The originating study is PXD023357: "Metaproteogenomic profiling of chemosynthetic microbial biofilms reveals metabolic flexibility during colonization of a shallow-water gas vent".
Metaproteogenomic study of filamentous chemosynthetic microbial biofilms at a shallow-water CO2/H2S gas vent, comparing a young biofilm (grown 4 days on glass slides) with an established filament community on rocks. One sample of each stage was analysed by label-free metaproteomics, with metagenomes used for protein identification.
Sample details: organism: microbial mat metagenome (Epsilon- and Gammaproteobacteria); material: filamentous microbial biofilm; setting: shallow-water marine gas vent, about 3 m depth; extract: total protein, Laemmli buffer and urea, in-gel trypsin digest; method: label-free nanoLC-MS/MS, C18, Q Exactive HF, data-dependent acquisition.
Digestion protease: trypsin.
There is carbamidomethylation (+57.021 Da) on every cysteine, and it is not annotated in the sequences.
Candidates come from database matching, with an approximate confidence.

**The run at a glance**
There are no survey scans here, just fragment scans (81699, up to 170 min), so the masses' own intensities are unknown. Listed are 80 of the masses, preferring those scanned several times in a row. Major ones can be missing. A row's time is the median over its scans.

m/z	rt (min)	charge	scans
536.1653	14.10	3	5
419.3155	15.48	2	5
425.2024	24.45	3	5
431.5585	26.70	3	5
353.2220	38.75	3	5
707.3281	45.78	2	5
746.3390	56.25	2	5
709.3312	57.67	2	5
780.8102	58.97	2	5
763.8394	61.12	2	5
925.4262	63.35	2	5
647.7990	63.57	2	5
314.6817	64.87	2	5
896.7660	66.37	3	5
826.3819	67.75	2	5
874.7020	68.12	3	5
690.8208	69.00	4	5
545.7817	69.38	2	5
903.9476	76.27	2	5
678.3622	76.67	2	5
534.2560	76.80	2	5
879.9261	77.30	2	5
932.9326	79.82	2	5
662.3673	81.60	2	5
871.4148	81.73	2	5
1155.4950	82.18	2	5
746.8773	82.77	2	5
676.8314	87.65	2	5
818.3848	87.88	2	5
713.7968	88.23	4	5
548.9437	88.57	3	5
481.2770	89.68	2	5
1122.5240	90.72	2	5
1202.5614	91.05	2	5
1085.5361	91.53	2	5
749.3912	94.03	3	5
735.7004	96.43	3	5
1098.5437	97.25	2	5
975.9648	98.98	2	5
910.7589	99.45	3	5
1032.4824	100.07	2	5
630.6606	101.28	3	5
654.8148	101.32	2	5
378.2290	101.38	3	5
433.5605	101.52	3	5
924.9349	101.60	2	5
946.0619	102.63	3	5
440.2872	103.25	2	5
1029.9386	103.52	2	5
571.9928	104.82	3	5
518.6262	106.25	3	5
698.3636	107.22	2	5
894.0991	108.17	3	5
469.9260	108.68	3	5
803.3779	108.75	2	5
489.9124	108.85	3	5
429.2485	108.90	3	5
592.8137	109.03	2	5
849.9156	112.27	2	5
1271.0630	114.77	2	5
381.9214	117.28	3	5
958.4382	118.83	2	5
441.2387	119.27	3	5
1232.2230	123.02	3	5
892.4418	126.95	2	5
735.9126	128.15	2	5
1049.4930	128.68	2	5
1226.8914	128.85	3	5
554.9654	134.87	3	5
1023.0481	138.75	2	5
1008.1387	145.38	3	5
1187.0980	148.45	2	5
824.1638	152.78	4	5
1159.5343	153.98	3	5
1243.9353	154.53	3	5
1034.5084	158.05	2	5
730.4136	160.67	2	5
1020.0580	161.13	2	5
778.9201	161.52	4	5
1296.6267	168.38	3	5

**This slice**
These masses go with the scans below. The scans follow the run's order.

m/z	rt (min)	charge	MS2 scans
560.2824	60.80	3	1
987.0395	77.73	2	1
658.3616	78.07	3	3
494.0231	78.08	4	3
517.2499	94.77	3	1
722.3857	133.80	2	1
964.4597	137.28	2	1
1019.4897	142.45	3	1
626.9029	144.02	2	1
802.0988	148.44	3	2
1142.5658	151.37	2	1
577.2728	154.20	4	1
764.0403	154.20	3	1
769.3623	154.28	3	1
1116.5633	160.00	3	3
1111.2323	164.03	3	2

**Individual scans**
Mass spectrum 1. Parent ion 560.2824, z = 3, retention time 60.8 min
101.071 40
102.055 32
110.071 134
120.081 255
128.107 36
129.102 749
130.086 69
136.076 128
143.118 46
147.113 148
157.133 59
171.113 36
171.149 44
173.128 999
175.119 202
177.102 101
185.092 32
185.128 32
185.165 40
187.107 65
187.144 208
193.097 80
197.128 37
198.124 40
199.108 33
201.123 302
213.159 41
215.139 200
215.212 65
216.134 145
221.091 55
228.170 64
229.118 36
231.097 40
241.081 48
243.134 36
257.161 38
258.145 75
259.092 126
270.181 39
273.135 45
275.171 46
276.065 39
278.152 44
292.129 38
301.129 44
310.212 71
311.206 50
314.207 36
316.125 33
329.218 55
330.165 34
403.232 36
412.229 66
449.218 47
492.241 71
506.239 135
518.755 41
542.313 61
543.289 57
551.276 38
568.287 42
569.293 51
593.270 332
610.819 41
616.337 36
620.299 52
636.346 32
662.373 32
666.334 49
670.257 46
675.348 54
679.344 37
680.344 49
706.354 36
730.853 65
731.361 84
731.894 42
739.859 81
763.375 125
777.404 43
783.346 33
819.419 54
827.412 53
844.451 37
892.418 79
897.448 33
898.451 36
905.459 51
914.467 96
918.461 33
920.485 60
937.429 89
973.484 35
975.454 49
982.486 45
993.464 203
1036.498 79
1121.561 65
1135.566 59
What each peak is:
102.06 imm. E
129.10 y1-H2O
130.09 y1-NH3
147.11 y1
173.13 a2
201.12 b2
258.15 int GIS
278.15 y2
316.13 int SGGN
330.17 b3
449.22 y4
506.24 y5
593.27 y6
610.82 y12²⁺
666.33 y13-H2O²⁺
706.35 y7
730.85 y14-H2O²⁺
731.36 y14-H2O²⁺ 13C
739.86 y14²⁺
763.38 y8
892.42 y9
898.45 b8-H2O
973.48 b9
975.45 y10-H2O
993.46 y10
1121.56 y11
Sequence: SLEEVKTEGISGGNMK
Estimated confidence: 99%
Likely interfering peptide: SKITIVVCDHIHQK (3+), giving b2 216.13, y2 275.17, b3 329.22, y3 412.23, y5 662.37, y6 777.40, y7 937.43, y8 1036.50, y9 1135.57

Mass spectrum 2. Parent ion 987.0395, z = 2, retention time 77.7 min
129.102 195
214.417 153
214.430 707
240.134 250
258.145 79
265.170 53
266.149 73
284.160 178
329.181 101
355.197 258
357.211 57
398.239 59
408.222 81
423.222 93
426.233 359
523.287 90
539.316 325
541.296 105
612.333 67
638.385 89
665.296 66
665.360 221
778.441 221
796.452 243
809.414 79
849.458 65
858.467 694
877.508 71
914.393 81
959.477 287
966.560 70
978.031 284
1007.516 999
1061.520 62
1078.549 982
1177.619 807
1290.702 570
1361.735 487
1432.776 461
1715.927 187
What each peak is:
129.10 y1-H2O
240.13 b2-H2O
258.15 b2
266.15 int PSV-H2O
284.16 int PSV
329.18 int SVAA
355.20 b3
423.22 y3
426.23 int PSVAA
523.29 b5-H2O
539.32 int PSVAAI
541.30 b5
612.33 b6
665.36 y5
778.44 b8-H2O
796.45 b8
809.41 y7
849.46 b17²⁺
858.47 y17²⁺
877.51 b9-H2O
966.56 b10
978.03 precursor-H2O²⁺
1007.52 y9
1061.52 y10-NH3
1078.55 y10
1177.62 y11
1290.70 y12
1361.74 y13
1432.78 y14
1715.93 y17
Sequence: EKPSVAAIVAPTSGNKFEK
Estimated confidence: 99%

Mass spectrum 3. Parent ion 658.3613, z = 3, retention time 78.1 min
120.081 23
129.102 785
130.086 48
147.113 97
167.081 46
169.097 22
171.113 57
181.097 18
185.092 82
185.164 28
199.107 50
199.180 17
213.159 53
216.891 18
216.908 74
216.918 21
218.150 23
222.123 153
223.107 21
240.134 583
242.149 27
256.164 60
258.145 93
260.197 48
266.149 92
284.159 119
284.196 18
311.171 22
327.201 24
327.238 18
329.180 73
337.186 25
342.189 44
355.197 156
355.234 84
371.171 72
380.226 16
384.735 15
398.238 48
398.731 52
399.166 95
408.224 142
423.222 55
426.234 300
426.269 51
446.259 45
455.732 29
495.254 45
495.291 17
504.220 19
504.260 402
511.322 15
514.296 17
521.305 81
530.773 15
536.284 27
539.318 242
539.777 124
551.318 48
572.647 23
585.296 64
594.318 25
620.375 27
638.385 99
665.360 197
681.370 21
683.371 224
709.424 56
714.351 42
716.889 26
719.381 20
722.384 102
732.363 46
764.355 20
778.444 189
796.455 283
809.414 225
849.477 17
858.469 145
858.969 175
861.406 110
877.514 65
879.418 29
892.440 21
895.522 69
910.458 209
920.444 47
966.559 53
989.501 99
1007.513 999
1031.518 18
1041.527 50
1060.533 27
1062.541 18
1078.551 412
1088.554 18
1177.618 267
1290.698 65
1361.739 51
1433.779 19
The same neutral mass as scan 2, in a different charge state and at about the same time. Shared peaks include that scan's y5, y7, y9, y10, y11, y12, y13 and y17²⁺.
What each peak is:
120.08 imm. F
129.10 y1-H2O
130.09 y1-NH3
147.11 y1
167.08 int PS-H2O
169.10 b3-H2O²⁺
171.11 int VA
181.10 int PT-H2O
185.09 int PS
185.16 int IV-CO
199.11 int PT
213.16 int IV
240.13 b2-H2O
242.15 int VAA
256.16 int AAI
258.15 b2
266.15 int PSV-H2O
284.16 int PSV
284.20 int AIV
327.20 a3
329.18 int SVAA
337.19 b3-H2O
342.19 b7²⁺
355.20 b3
355.23 int VAAI
398.73 b8²⁺
423.22 y3
426.23 int PSVAA
455.73 y8²⁺
495.25 y9-H2O²⁺
504.26 y9²⁺
530.77 y10-H2O²⁺
539.32 int PSVAAI
539.78 y10²⁺
551.32 y4
572.65 y17³⁺
585.30 int PTSGNK
594.32 b6-H2O
665.36 y5
681.37 y13²⁺
683.37 b7
716.89 y14²⁺
722.38 y6
778.44 b8-H2O
796.46 b8
809.41 y7
858.47 y17²⁺
858.97 y17²⁺ 13C
877.51 b9-H2O
895.52 b9
910.46 y8
966.56 b10
989.50 y9-H2O
1007.51 y9
1060.53 y10-H2O
1078.55 y10
1177.62 y11
1290.70 y12
1361.74 y13
Sequence: EKPSVAAIVAPTSGNKFEK
Estimated confidence: 99%

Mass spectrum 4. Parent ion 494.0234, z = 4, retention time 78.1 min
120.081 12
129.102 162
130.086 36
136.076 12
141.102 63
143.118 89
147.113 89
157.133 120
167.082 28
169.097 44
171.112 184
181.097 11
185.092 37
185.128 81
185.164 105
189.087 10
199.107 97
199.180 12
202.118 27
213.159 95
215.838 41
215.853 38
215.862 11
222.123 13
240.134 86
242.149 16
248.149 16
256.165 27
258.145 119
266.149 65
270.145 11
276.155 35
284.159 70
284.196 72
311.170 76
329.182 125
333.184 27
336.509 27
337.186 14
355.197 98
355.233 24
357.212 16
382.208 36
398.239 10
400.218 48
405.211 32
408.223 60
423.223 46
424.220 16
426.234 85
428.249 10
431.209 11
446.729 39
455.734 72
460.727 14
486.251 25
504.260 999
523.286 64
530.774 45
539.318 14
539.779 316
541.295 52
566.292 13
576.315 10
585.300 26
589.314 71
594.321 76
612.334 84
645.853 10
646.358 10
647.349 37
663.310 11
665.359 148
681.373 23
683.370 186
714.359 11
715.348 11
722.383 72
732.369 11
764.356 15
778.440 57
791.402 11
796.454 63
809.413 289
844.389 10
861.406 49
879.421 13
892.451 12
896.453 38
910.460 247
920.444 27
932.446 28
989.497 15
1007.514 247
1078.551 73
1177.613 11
The same neutral mass as scan 2, in a different charge state and at about the same time. Recurring here: that scan's b6, b8, y3, y5, y7, y9, y10 and y11.
What each peak is:
120.08 imm. F
129.10 y1-H2O
130.09 y1-NH3
143.12 int VA-CO
147.11 y1
157.13 int AI-CO
167.08 int PS-H2O
169.10 b3-H2O²⁺
171.11 int VA
181.10 int PT-H2O
185.09 int PS
185.13 int AI
185.16 int IV-CO
189.09 int TS
199.11 int PT
213.16 int IV
240.13 b2-H2O
242.15 int VAA
256.17 int AAI
258.15 b2
266.15 int PSV-H2O
270.15 int APT
276.16 y2
284.16 int PSV
284.20 int AIV
329.18 int SVAA
333.18 y5²⁺
336.51 y9³⁺
337.19 b3-H2O
355.20 b3
355.23 int VAAI
405.21 y7²⁺
423.22 y3
424.22 b4-H2O
426.23 int PSVAA
446.73 y8-H2O²⁺
455.73 y8²⁺
504.26 y9²⁺
523.29 b5-H2O
530.77 y10-H2O²⁺
539.32 int PSVAAI
539.78 y10²⁺
541.30 b5
585.30 int PTSGNK
589.31 y11²⁺
594.32 b6-H2O
612.33 b6
645.85 y12²⁺
646.36 y12²⁺ 13C
647.35 y5-H2O
665.36 y5
681.37 y13²⁺
683.37 b7
722.38 y6
778.44 b8-H2O
791.40 y7-H2O
796.45 b8
809.41 y7
892.45 y8-H2O
910.46 y8
989.50 y9-H2O
1007.51 y9
1078.55 y10
1177.61 y11
Sequence: EKPSVAAIVAPTSGNKFEK
Estimated confidence: 99%

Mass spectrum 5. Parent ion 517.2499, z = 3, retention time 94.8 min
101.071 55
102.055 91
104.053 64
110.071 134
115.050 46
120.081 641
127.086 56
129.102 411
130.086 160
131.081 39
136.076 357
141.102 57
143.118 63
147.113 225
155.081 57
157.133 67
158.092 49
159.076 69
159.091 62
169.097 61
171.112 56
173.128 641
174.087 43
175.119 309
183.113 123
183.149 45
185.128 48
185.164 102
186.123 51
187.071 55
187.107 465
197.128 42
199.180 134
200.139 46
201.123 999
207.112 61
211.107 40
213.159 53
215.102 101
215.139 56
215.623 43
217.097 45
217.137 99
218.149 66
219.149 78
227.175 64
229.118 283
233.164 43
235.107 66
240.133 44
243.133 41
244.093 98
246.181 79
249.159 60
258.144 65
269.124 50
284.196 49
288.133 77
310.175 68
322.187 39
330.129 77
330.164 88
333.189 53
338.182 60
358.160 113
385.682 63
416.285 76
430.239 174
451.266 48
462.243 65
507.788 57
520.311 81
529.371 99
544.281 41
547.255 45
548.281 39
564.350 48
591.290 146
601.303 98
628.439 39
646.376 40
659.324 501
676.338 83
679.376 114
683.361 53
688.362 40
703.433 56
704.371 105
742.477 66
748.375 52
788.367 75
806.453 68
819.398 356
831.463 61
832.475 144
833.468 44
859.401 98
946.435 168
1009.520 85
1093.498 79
What each peak is:
102.06 imm. E
110.07 imm. H
120.08 imm. F
136.08 imm. Y
158.09 y1-NH3
175.12 y1
201.12 a2
211.11 b2-H2O
229.12 b2
330.16 y5²⁺
338.18 y2
358.16 b3
385.68 y6-H2O²⁺
547.26 y9²⁺
659.32 y5
788.37 y6
859.40 y7
946.44 y8
1093.50 y9
Sequence: DLEVFSAEPSHYR
Estimated confidence: 95%

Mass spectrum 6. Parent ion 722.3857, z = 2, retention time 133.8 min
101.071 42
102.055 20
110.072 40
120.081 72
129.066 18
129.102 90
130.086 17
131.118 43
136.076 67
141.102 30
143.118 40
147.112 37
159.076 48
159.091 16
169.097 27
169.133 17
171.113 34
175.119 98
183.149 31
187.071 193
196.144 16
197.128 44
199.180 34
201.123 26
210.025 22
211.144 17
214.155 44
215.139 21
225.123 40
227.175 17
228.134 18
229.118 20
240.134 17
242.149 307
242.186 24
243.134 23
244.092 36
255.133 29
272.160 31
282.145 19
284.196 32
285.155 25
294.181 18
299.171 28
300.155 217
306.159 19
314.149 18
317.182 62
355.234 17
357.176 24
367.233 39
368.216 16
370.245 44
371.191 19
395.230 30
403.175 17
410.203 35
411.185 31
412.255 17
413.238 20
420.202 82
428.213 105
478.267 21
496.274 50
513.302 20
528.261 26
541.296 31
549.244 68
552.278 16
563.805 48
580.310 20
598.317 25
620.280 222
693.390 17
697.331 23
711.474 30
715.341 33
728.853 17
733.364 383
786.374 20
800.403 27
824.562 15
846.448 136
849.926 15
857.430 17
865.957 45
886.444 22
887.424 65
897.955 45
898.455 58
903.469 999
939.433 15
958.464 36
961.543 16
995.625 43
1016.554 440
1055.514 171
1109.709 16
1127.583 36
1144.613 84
What each peak is:
101.07 imm. Q
102.06 imm. E
143.12 int IG-CO
159.08 a2
171.11 int IG
175.12 y1
187.07 b2
199.18 int IL-CO
214.16 int LQ-CO
215.14 int EL-CO
225.12 int EL-H2O
227.18 int IL
242.15 int LQ
243.13 int EL
244.09 int EN
272.16 a3
282.15 b3-H2O
284.20 int IGI
299.17 int QIG
300.16 b3
306.16 y2
355.23 int LQI
371.19 int ELQ
403.18 y3-NH3
410.20 b4-H2O
411.19 b4-NH3
412.26 int LQIG
420.20 y3
428.21 b4
513.30 a5
541.30 b5
549.24 y4
563.81 y10-H2O²⁺
580.31 b6-H2O
598.32 b6
620.28 y5
693.39 b7-H2O
733.36 y6
846.45 y7
886.44 y8-NH3
903.47 y8
1016.55 y9
1127.58 y10-NH3
1144.61 y10
Sequence: GELQIGILAENMR
Estimated confidence: 99%

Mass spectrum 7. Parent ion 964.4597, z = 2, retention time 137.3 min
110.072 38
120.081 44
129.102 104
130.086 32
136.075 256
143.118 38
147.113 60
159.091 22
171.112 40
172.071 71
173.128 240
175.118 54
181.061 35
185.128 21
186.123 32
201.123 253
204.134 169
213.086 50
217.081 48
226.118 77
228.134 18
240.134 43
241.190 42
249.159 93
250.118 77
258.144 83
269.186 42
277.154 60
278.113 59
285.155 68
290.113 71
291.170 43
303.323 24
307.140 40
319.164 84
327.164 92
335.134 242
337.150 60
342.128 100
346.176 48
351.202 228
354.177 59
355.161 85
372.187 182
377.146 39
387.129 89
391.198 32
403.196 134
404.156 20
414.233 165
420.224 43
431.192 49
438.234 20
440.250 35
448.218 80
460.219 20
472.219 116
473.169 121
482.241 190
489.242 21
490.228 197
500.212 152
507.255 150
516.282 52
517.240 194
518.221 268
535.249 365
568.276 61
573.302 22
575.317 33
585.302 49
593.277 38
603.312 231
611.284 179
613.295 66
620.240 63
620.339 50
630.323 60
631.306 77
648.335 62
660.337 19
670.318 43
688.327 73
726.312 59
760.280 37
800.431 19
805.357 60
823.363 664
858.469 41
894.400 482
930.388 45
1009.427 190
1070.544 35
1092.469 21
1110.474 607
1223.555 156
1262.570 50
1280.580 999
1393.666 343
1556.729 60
What each peak is:
120.08 imm. F
129.10 y1-H2O
130.09 y1-NH3
136.08 imm. Y
143.12 int LG-CO
147.11 y1
171.11 int LG
172.07 int GN
173.13 a2
185.13 int IA
186.12 y2-H2O
201.12 b2
204.13 y2
240.13 b3-H2O
249.16 int YI-CO
250.12 int NY-CO
258.14 b3
277.15 int YI
278.11 int NY
285.16 int LGN
335.13 int GNY
351.20 y3
354.18 b4-H2O
355.16 b4-NH3
372.19 b4
391.20 int NYI
448.22 int LGNY
482.24 y4
507.26 a5
517.24 b5-H2O
518.22 b5-NH3
535.25 b5
593.28 y5-H2O
611.28 y5
620.34 a6
630.32 b6-H2O
631.31 b6-NH3
648.34 b6
688.33 b7-NH3
800.43 b8-H2O
1092.47 y10-H2O
1110.47 y10
1223.56 y11
1262.57 y12-H2O
1280.58 y12
1393.67 y13
1556.73 y14
Sequence: SLGNYIGIADAP(+15.99)EEMFGK
Estimated confidence: 85%
Other possibilities: SLGNYIGIADAPEEM(+15.99)FGK (confidence 15%)

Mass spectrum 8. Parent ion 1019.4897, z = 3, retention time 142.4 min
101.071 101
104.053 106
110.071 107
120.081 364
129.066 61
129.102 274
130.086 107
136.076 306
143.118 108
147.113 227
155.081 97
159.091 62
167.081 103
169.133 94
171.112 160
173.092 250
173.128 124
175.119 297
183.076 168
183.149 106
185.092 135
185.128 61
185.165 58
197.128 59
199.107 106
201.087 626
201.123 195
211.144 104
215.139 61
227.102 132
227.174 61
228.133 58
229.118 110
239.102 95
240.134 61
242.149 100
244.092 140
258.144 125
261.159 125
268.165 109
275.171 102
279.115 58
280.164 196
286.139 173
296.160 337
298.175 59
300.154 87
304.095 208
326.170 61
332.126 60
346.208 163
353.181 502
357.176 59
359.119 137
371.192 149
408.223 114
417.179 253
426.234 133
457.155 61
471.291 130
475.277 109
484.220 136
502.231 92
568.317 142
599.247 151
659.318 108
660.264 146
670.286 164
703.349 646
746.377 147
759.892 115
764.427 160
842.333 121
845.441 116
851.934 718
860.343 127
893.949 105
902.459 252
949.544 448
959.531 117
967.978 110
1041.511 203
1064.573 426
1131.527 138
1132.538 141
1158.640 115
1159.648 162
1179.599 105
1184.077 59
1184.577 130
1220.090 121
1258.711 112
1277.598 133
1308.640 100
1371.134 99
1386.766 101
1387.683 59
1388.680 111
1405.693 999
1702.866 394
What each peak is:
101.07 imm. Q
104.05 imm. M
120.08 imm. F
129.07 int AG
129.10 y1-H2O
130.09 y1-NH3
143.12 int LG-CO
147.11 y1
171.11 int LG
173.09 a2
183.08 b2-H2O
183.15 int LP-CO
185.13 int AL
197.13 int TL-H2O
199.11 int TP
201.09 b2
201.12 int DI-CO
211.14 int LP
215.14 int TL
227.10 int PE
229.12 int DI
242.15 int ALG
244.09 int DAG
258.14 y2-NH3
261.16 int IF
275.17 y2
286.14 int GDI
296.16 b3-H2O
304.10 int GMD
346.21 y3
353.18 b4-H2O
357.18 int AGDI
359.12 int DAGD
371.19 b4
417.18 int LGMD
457.16 int PEDN(+0.98)
475.28 y9²⁺
484.22 b5-H2O
502.23 b5
599.25 b6-H2O
670.29 b7-H2O
703.35 y13²⁺
759.89 y14²⁺
764.43 y7
842.33 b9-H2O
860.34 b9
949.54 y9
967.98 y18²⁺
1041.51 y19²⁺
1064.57 y10
1179.60 y11
1184.08 y22²⁺
1184.58 y22²⁺ 13C
1308.64 y12
1371.13 y26²⁺
1387.68 y13-H2O
1388.68 y13-H2O 13C
1405.69 y13
Sequence: EALGMDAGDIFM(+15.99)TPALPEDN(+0.98)GKGFTLAQK via the M+2 peak
Estimated confidence: 90%

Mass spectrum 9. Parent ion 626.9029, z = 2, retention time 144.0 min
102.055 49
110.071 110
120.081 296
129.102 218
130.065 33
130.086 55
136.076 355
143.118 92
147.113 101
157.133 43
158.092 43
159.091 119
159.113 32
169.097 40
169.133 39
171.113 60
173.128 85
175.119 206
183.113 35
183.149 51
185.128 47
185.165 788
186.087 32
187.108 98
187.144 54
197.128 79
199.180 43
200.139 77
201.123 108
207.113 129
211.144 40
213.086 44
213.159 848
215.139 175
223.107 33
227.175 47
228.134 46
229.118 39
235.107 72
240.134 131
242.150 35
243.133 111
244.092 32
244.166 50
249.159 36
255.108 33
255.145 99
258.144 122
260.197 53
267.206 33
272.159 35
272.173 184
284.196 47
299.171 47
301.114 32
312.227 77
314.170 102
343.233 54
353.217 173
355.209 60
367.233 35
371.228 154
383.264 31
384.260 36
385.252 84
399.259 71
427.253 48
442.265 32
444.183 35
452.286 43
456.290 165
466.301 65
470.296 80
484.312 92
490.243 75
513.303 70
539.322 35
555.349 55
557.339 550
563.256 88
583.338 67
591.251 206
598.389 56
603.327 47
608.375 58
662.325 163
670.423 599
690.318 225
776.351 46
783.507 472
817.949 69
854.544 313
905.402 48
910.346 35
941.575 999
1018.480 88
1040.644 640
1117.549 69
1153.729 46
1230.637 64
What each peak is: none
Sequence: unidentified

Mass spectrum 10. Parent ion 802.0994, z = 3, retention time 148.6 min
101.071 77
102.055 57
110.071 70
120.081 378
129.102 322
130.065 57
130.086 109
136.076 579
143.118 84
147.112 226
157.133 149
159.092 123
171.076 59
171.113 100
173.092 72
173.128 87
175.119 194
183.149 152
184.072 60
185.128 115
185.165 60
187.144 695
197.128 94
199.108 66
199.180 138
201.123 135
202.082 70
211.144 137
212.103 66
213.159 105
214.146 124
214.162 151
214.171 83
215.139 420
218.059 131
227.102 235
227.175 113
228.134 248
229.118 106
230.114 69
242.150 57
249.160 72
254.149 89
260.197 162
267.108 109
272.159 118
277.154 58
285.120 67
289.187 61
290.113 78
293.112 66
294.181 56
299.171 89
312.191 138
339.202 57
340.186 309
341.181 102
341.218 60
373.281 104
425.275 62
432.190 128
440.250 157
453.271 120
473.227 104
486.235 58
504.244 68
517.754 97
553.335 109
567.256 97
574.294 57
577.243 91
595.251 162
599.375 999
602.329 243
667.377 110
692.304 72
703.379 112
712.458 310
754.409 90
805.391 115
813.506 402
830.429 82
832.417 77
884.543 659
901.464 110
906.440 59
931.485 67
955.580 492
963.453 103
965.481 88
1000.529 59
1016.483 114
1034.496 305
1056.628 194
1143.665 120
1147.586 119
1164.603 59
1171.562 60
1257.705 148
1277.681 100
What each peak is:
102.06 imm. E
129.10 y1-H2O
130.09 y1-NH3
136.08 imm. Y
143.12 int LG-CO
147.11 y1
157.13 int AI-CO
171.11 int LG
173.09 int TA
183.15 int PL-CO
184.07 int NS-H2O
185.13 int AI
187.14 y3²⁺
197.13 b2-H2O
199.11 int PE-CO
199.18 int II-CO
202.08 int NS
211.14 int PL
212.10 int TGA-H2O
215.14 b2
218.06 int GC
227.10 int PE
227.18 int II
228.13 int IN
230.11 int TGA
242.15 int GAI
254.15 b3-H2O
260.20 y2
272.16 b3
294.18 int PLT-H2O
299.17 int AIN
312.19 int PLT
340.19 int LPE
373.28 y3
432.19 b4
440.25 int PLTGA
453.27 int LPEI
553.34 int PLTGAI
567.26 a5
577.24 b5-H2O
595.25 b5
599.38 y5
692.30 b6
712.46 y6
805.39 b7
813.51 y7
884.54 y8
906.44 b8
955.58 y9
963.45 b9
1016.48 b10-H2O
1034.50 b10
1056.63 y10
1143.67 y11
1147.59 b11
1257.71 y12
Sequence: TLGCYPLTGAINSTAATLPEIIK
Estimated confidence: 99%

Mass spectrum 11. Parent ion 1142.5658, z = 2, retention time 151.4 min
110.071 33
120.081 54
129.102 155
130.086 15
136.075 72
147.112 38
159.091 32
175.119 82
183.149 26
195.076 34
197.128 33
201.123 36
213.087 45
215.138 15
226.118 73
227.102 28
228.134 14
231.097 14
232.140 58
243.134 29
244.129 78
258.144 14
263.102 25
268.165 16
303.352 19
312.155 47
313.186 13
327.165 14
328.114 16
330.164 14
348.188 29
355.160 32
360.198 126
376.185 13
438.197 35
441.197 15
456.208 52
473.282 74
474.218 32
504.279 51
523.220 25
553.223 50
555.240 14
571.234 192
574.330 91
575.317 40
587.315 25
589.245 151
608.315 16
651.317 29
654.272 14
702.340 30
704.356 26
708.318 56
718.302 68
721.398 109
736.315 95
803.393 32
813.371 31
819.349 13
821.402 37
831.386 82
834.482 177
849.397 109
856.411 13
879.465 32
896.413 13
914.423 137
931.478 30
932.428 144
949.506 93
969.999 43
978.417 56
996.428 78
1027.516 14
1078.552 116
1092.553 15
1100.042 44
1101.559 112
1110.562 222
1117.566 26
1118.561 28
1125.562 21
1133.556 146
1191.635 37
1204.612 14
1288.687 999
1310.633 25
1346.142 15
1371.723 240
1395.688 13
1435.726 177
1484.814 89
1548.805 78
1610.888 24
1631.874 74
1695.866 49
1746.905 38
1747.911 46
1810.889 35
What each peak is:
120.08 imm. F
175.12 y1
197.13 int TI-H2O
213.09 b2-H2O
215.14 int TI
231.10 b2
232.14 y2
243.13 int IE
244.13 int DK
263.10 int DF
328.11 b3-H2O
360.20 y3
376.19 int DFL
456.21 b4-H2O
473.28 y4
474.22 b4
504.28 int KDFL
523.22 int DFLM(+15.99)
571.23 b5-H2O
574.33 y5
587.32 y10-H2O²⁺
589.25 b5
708.32 a6
718.30 b6-H2O
721.40 y6
736.32 b6
821.40 a7
831.39 b7-H2O
834.48 y7
849.40 b7
932.43 b8-CH4SO
949.51 y8
970.00 y16²⁺
978.42 b8-H2O
996.43 b8
1027.52 y17²⁺
1078.55 y9
1110.56 precursor-CH4SO²⁺
1133.56 precursor-H2O²⁺
1191.64 y10
1288.69 y11
1371.72 y12-CH4SO
1435.73 y12
1484.81 y13-CH4SO
1548.81 y13
1631.87 y14-CH4SO
1695.87 y14
1746.91 y15-CH4SO
1747.91 y15-CH4SO 13C
1810.89 y15
Sequence: ETDKDFLM(+15.99)PIEDIFTIQGR
Estimated confidence: 99%

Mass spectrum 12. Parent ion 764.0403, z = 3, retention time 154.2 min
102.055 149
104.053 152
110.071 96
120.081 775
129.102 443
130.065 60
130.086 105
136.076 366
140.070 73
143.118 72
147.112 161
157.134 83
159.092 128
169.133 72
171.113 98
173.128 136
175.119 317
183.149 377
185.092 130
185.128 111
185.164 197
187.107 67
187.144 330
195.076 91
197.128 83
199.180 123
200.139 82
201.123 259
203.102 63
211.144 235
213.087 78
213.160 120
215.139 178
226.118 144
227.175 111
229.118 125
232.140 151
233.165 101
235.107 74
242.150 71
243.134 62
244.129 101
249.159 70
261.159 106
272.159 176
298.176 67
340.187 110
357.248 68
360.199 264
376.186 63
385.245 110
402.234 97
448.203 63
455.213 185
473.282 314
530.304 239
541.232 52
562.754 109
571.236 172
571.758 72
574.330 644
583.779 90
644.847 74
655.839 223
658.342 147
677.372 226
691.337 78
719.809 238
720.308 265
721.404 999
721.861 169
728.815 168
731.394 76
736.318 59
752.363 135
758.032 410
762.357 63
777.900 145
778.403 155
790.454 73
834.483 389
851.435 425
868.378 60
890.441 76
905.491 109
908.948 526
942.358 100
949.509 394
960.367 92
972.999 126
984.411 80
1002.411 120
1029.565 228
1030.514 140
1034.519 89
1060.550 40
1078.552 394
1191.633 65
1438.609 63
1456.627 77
What each peak is: none
Sequence: unknown

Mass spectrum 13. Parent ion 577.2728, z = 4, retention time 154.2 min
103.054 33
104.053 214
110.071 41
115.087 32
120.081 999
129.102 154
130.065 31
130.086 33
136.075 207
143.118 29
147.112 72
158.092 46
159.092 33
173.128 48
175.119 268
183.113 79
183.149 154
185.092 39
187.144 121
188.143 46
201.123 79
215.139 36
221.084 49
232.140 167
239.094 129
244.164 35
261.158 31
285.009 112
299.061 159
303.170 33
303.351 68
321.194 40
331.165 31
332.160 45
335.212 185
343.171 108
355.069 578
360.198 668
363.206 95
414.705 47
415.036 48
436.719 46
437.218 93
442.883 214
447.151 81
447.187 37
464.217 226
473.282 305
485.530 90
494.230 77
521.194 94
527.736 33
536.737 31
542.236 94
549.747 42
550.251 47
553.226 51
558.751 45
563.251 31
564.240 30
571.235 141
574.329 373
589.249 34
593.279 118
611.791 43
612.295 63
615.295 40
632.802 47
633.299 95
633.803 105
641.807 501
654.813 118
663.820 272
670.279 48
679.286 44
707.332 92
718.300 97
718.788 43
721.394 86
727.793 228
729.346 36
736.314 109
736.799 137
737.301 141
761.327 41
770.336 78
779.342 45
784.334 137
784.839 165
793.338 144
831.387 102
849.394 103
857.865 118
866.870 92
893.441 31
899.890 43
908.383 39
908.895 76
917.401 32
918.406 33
Compared with scan 11, this peptide measures about 21.95 Da heavier. Recurring here: that scan's b6, b7, y1, y2, y3, y4, y5 and y6.
What each peak is:
104.05 imm. M
120.08 imm. F
158.09 y1-NH3
175.12 y1
187.14 int TI-CO
215.14 int TI
232.14 y2
261.16 int FL
343.17 y3-NH3
360.20 y3
473.28 y4
494.23 y8²⁺
549.75 y9-H2O²⁺
550.25 y9-H2O²⁺ 13C
558.75 y9²⁺
571.24 b5-H2O
574.33 y5
589.25 b5
615.30 y10²⁺
654.81 y11-H2O²⁺
663.82 y11²⁺
718.30 b6-H2O
721.39 y6
727.79 b12-H2O²⁺
729.35 y12²⁺
736.31 b6
736.80 b12²⁺
737.30 b12²⁺ 13C
784.33 b13-H2O²⁺
784.84 b13-H2O²⁺ 13C
793.34 b13²⁺
831.39 b7-H2O
849.39 b7
857.87 b14-H2O²⁺
866.87 b14²⁺
908.38 b15-H2O²⁺
908.90 b15-NH3²⁺
917.40 b15²⁺
Sequence: ETDKDFLMPIEDIFTIQGR, carrying a calcium ion in place of two protons (+37.947 Da) at an undetermined site
Estimated confidence: 90%

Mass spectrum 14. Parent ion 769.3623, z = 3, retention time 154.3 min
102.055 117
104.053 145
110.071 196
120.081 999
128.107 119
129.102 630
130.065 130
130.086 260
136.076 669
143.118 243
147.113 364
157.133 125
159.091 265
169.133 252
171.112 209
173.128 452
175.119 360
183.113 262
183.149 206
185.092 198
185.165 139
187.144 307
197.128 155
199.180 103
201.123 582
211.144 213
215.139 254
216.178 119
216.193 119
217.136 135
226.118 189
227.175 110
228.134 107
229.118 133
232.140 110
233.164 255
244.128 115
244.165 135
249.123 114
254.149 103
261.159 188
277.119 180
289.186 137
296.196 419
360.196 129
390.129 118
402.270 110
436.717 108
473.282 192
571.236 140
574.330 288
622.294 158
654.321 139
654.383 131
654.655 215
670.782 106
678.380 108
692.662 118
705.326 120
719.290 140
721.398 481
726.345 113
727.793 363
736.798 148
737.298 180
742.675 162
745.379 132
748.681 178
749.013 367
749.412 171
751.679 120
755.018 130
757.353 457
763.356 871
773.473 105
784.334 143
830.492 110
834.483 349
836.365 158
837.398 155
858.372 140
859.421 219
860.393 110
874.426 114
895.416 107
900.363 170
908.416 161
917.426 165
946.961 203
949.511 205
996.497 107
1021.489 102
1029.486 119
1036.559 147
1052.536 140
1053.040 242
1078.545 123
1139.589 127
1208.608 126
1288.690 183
What each peak is: none
Sequence: unknown

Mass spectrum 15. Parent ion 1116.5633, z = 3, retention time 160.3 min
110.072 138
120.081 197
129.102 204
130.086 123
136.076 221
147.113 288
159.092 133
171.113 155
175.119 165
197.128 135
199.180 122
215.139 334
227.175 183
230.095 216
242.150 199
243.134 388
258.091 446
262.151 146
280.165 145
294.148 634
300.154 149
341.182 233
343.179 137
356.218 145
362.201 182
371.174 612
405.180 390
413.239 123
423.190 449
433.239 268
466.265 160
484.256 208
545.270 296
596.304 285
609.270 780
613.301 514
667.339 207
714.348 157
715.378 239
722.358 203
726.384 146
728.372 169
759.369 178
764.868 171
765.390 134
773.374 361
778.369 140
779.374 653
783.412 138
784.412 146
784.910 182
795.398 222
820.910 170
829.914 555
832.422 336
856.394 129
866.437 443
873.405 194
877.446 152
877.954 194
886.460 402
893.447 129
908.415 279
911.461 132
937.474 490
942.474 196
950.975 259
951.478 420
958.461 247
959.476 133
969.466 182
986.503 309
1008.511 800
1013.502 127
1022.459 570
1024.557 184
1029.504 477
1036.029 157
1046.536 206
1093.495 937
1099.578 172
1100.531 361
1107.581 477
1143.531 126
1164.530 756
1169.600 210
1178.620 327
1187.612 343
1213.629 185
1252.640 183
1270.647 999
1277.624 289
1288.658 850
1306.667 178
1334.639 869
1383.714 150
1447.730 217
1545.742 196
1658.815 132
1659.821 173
What each peak is:
110.07 imm. H
129.10 y1-H2O
130.09 y1-NH3
136.08 imm. Y
147.11 y1
159.09 imm. W
171.11 int LG
199.18 int IL-CO
215.14 a2
227.18 int IL
230.10 int PC-CO
242.15 int GLA
243.13 b2
258.09 int PC
294.15 y2
300.15 b3
356.22 int ILE
371.17 int PCI
405.18 y3-H2O
413.24 int LEIG
423.19 y3
484.26 int PCIL
545.27 y4-CH4SO
609.27 y4
613.30 int PCILE
715.38 y6-CH4SO
722.36 y5
726.38 int PCILEI
773.37 b13²⁺
779.37 y6
820.91 b14-H2O²⁺
829.91 b14²⁺
877.45 b15-H2O²⁺
877.95 b15-H2O²⁺ 13C
886.46 b15²⁺
893.45 b8-H2O
908.42 y7
911.46 b8
950.98 b16²⁺
951.48 b16²⁺ 13C
958.46 y8-CH4SO
1022.46 y8
1029.50 y9-CH4SO
1036.03 b18²⁺
1093.50 y9
1100.53 y10-CH4SO
1164.53 y10
1169.60 b10-H2O
1187.61 b10
1270.65 b11-H2O
1277.62 y11
1288.66 b11
1334.64 y12
1447.73 y13
1545.74 b13
1658.82 b14
1659.82 b14 13C
Sequence: ELGPTYIHLYTPCILEIGLAANEGLWEM(+15.99)K
Estimated confidence: 99%

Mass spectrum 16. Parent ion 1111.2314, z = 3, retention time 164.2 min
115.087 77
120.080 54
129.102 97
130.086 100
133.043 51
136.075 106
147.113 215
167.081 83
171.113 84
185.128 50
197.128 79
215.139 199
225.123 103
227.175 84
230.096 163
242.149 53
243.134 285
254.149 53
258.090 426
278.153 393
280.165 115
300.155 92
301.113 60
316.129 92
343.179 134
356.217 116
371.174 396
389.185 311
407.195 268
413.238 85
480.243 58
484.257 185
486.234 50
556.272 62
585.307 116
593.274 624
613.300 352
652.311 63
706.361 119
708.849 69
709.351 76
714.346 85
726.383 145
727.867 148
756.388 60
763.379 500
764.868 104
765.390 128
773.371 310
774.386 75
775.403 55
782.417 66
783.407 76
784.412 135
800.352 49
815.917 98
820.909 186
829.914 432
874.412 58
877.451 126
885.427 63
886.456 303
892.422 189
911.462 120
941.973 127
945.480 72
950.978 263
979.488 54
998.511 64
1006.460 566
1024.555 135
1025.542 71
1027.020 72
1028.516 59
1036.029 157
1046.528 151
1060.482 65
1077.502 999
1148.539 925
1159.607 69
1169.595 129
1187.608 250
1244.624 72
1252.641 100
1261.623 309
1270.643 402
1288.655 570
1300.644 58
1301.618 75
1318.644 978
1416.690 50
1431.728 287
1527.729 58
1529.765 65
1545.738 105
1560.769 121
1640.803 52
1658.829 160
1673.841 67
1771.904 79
Against scan 15, this peptide measures about 16.00 Da lighter. The peaks in common include that scan's b13, b13²⁺, b14, b14²⁺, b15²⁺, b16²⁺, b18²⁺ and y1. Shifted by that mass: that scan's y2 to 278.15, y3 to 407.20, y4 to 593.27, y5 to 706.36, y6 to 763.38.
What each peak is:
129.10 y1-H2O
130.09 y1-NH3
133.04 imm. C(cam)
136.08 imm. Y
147.11 y1
171.11 int LG
185.13 int LA
215.14 a2
225.12 b2-H2O
227.18 int IL
230.10 int PC-CO
242.15 int GLA
243.13 b2
258.09 int PC
278.15 y2
300.16 b3
301.11 int NEG
316.13 int WE
356.22 int ILE
371.17 int PCI
389.19 y3-H2O
407.20 y3
413.24 int LEIG
480.24 b5-H2O
484.26 int PCIL
486.23 int EGLW
585.31 b10-H2O²⁺
593.27 y4
613.30 int PCILE
706.36 y5
726.38 int PCILEI
756.39 b7-H2O
763.38 y6
773.37 b13²⁺
820.91 b14-H2O²⁺
829.91 b14²⁺
874.41 y7-H2O
877.45 b15-H2O²⁺
886.46 b15²⁺
892.42 y7
911.46 b8
941.97 b16-H2O²⁺
950.98 b16²⁺
998.51 b17-H2O²⁺
1006.46 y8
1027.02 b18-H2O²⁺
1036.03 b18²⁺
1060.48 y9-NH3
1077.50 y9
1148.54 y10
1159.61 a10
1169.60 b10-H2O
1187.61 b10
1261.62 y11
1270.64 b11-H2O
1288.66 b11
1300.64 y12-H2O
1301.62 y12-NH3
1318.64 y12
1431.73 y13
1527.73 b13-H2O
1545.74 b13
1560.77 y14
1640.80 b14-H2O
1658.83 b14
1673.84 y15
1771.90 b15
Sequence: ELGPTYIHLYTPCILEIGLAANEGLWEMK
Estimated confidence: 99%

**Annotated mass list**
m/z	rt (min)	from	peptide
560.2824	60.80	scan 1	SLEEVKTEGISGGNMK
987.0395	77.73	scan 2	EKPSVAAIVAPTSGNKFEK
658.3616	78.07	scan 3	EKPSVAAIVAPTSGNKFEK
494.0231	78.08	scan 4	EKPSVAAIVAPTSGNKFEK
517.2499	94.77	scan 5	DLEVFSAEPSHYR
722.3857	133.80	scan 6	GELQIGILAENMR
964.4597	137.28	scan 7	SLGNYIGIADAP(+15.99)EEMFGK (site uncertain)
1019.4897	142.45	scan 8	EALGMDAGDIFM(+15.99)TPALPEDN(+0.98)GKGFTLAQK via the M+2 peak
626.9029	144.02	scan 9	not assigned
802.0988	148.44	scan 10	TLGCYPLTGAINSTAATLPEIIK
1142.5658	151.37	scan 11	ETDKDFLM(+15.99)PIEDIFTIQGR
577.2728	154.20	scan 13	ETDKDFLMPIEDIFTIQGR, carrying a calcium ion in place of two protons (+37.947 Da) at an undetermined site
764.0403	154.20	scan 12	not assigned
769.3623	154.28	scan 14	not assigned
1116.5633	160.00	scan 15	ELGPTYIHLYTPCILEIGLAANEGLWEM(+15.99)K
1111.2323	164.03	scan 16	ELGPTYIHLYTPCILEIGLAANEGLWEMK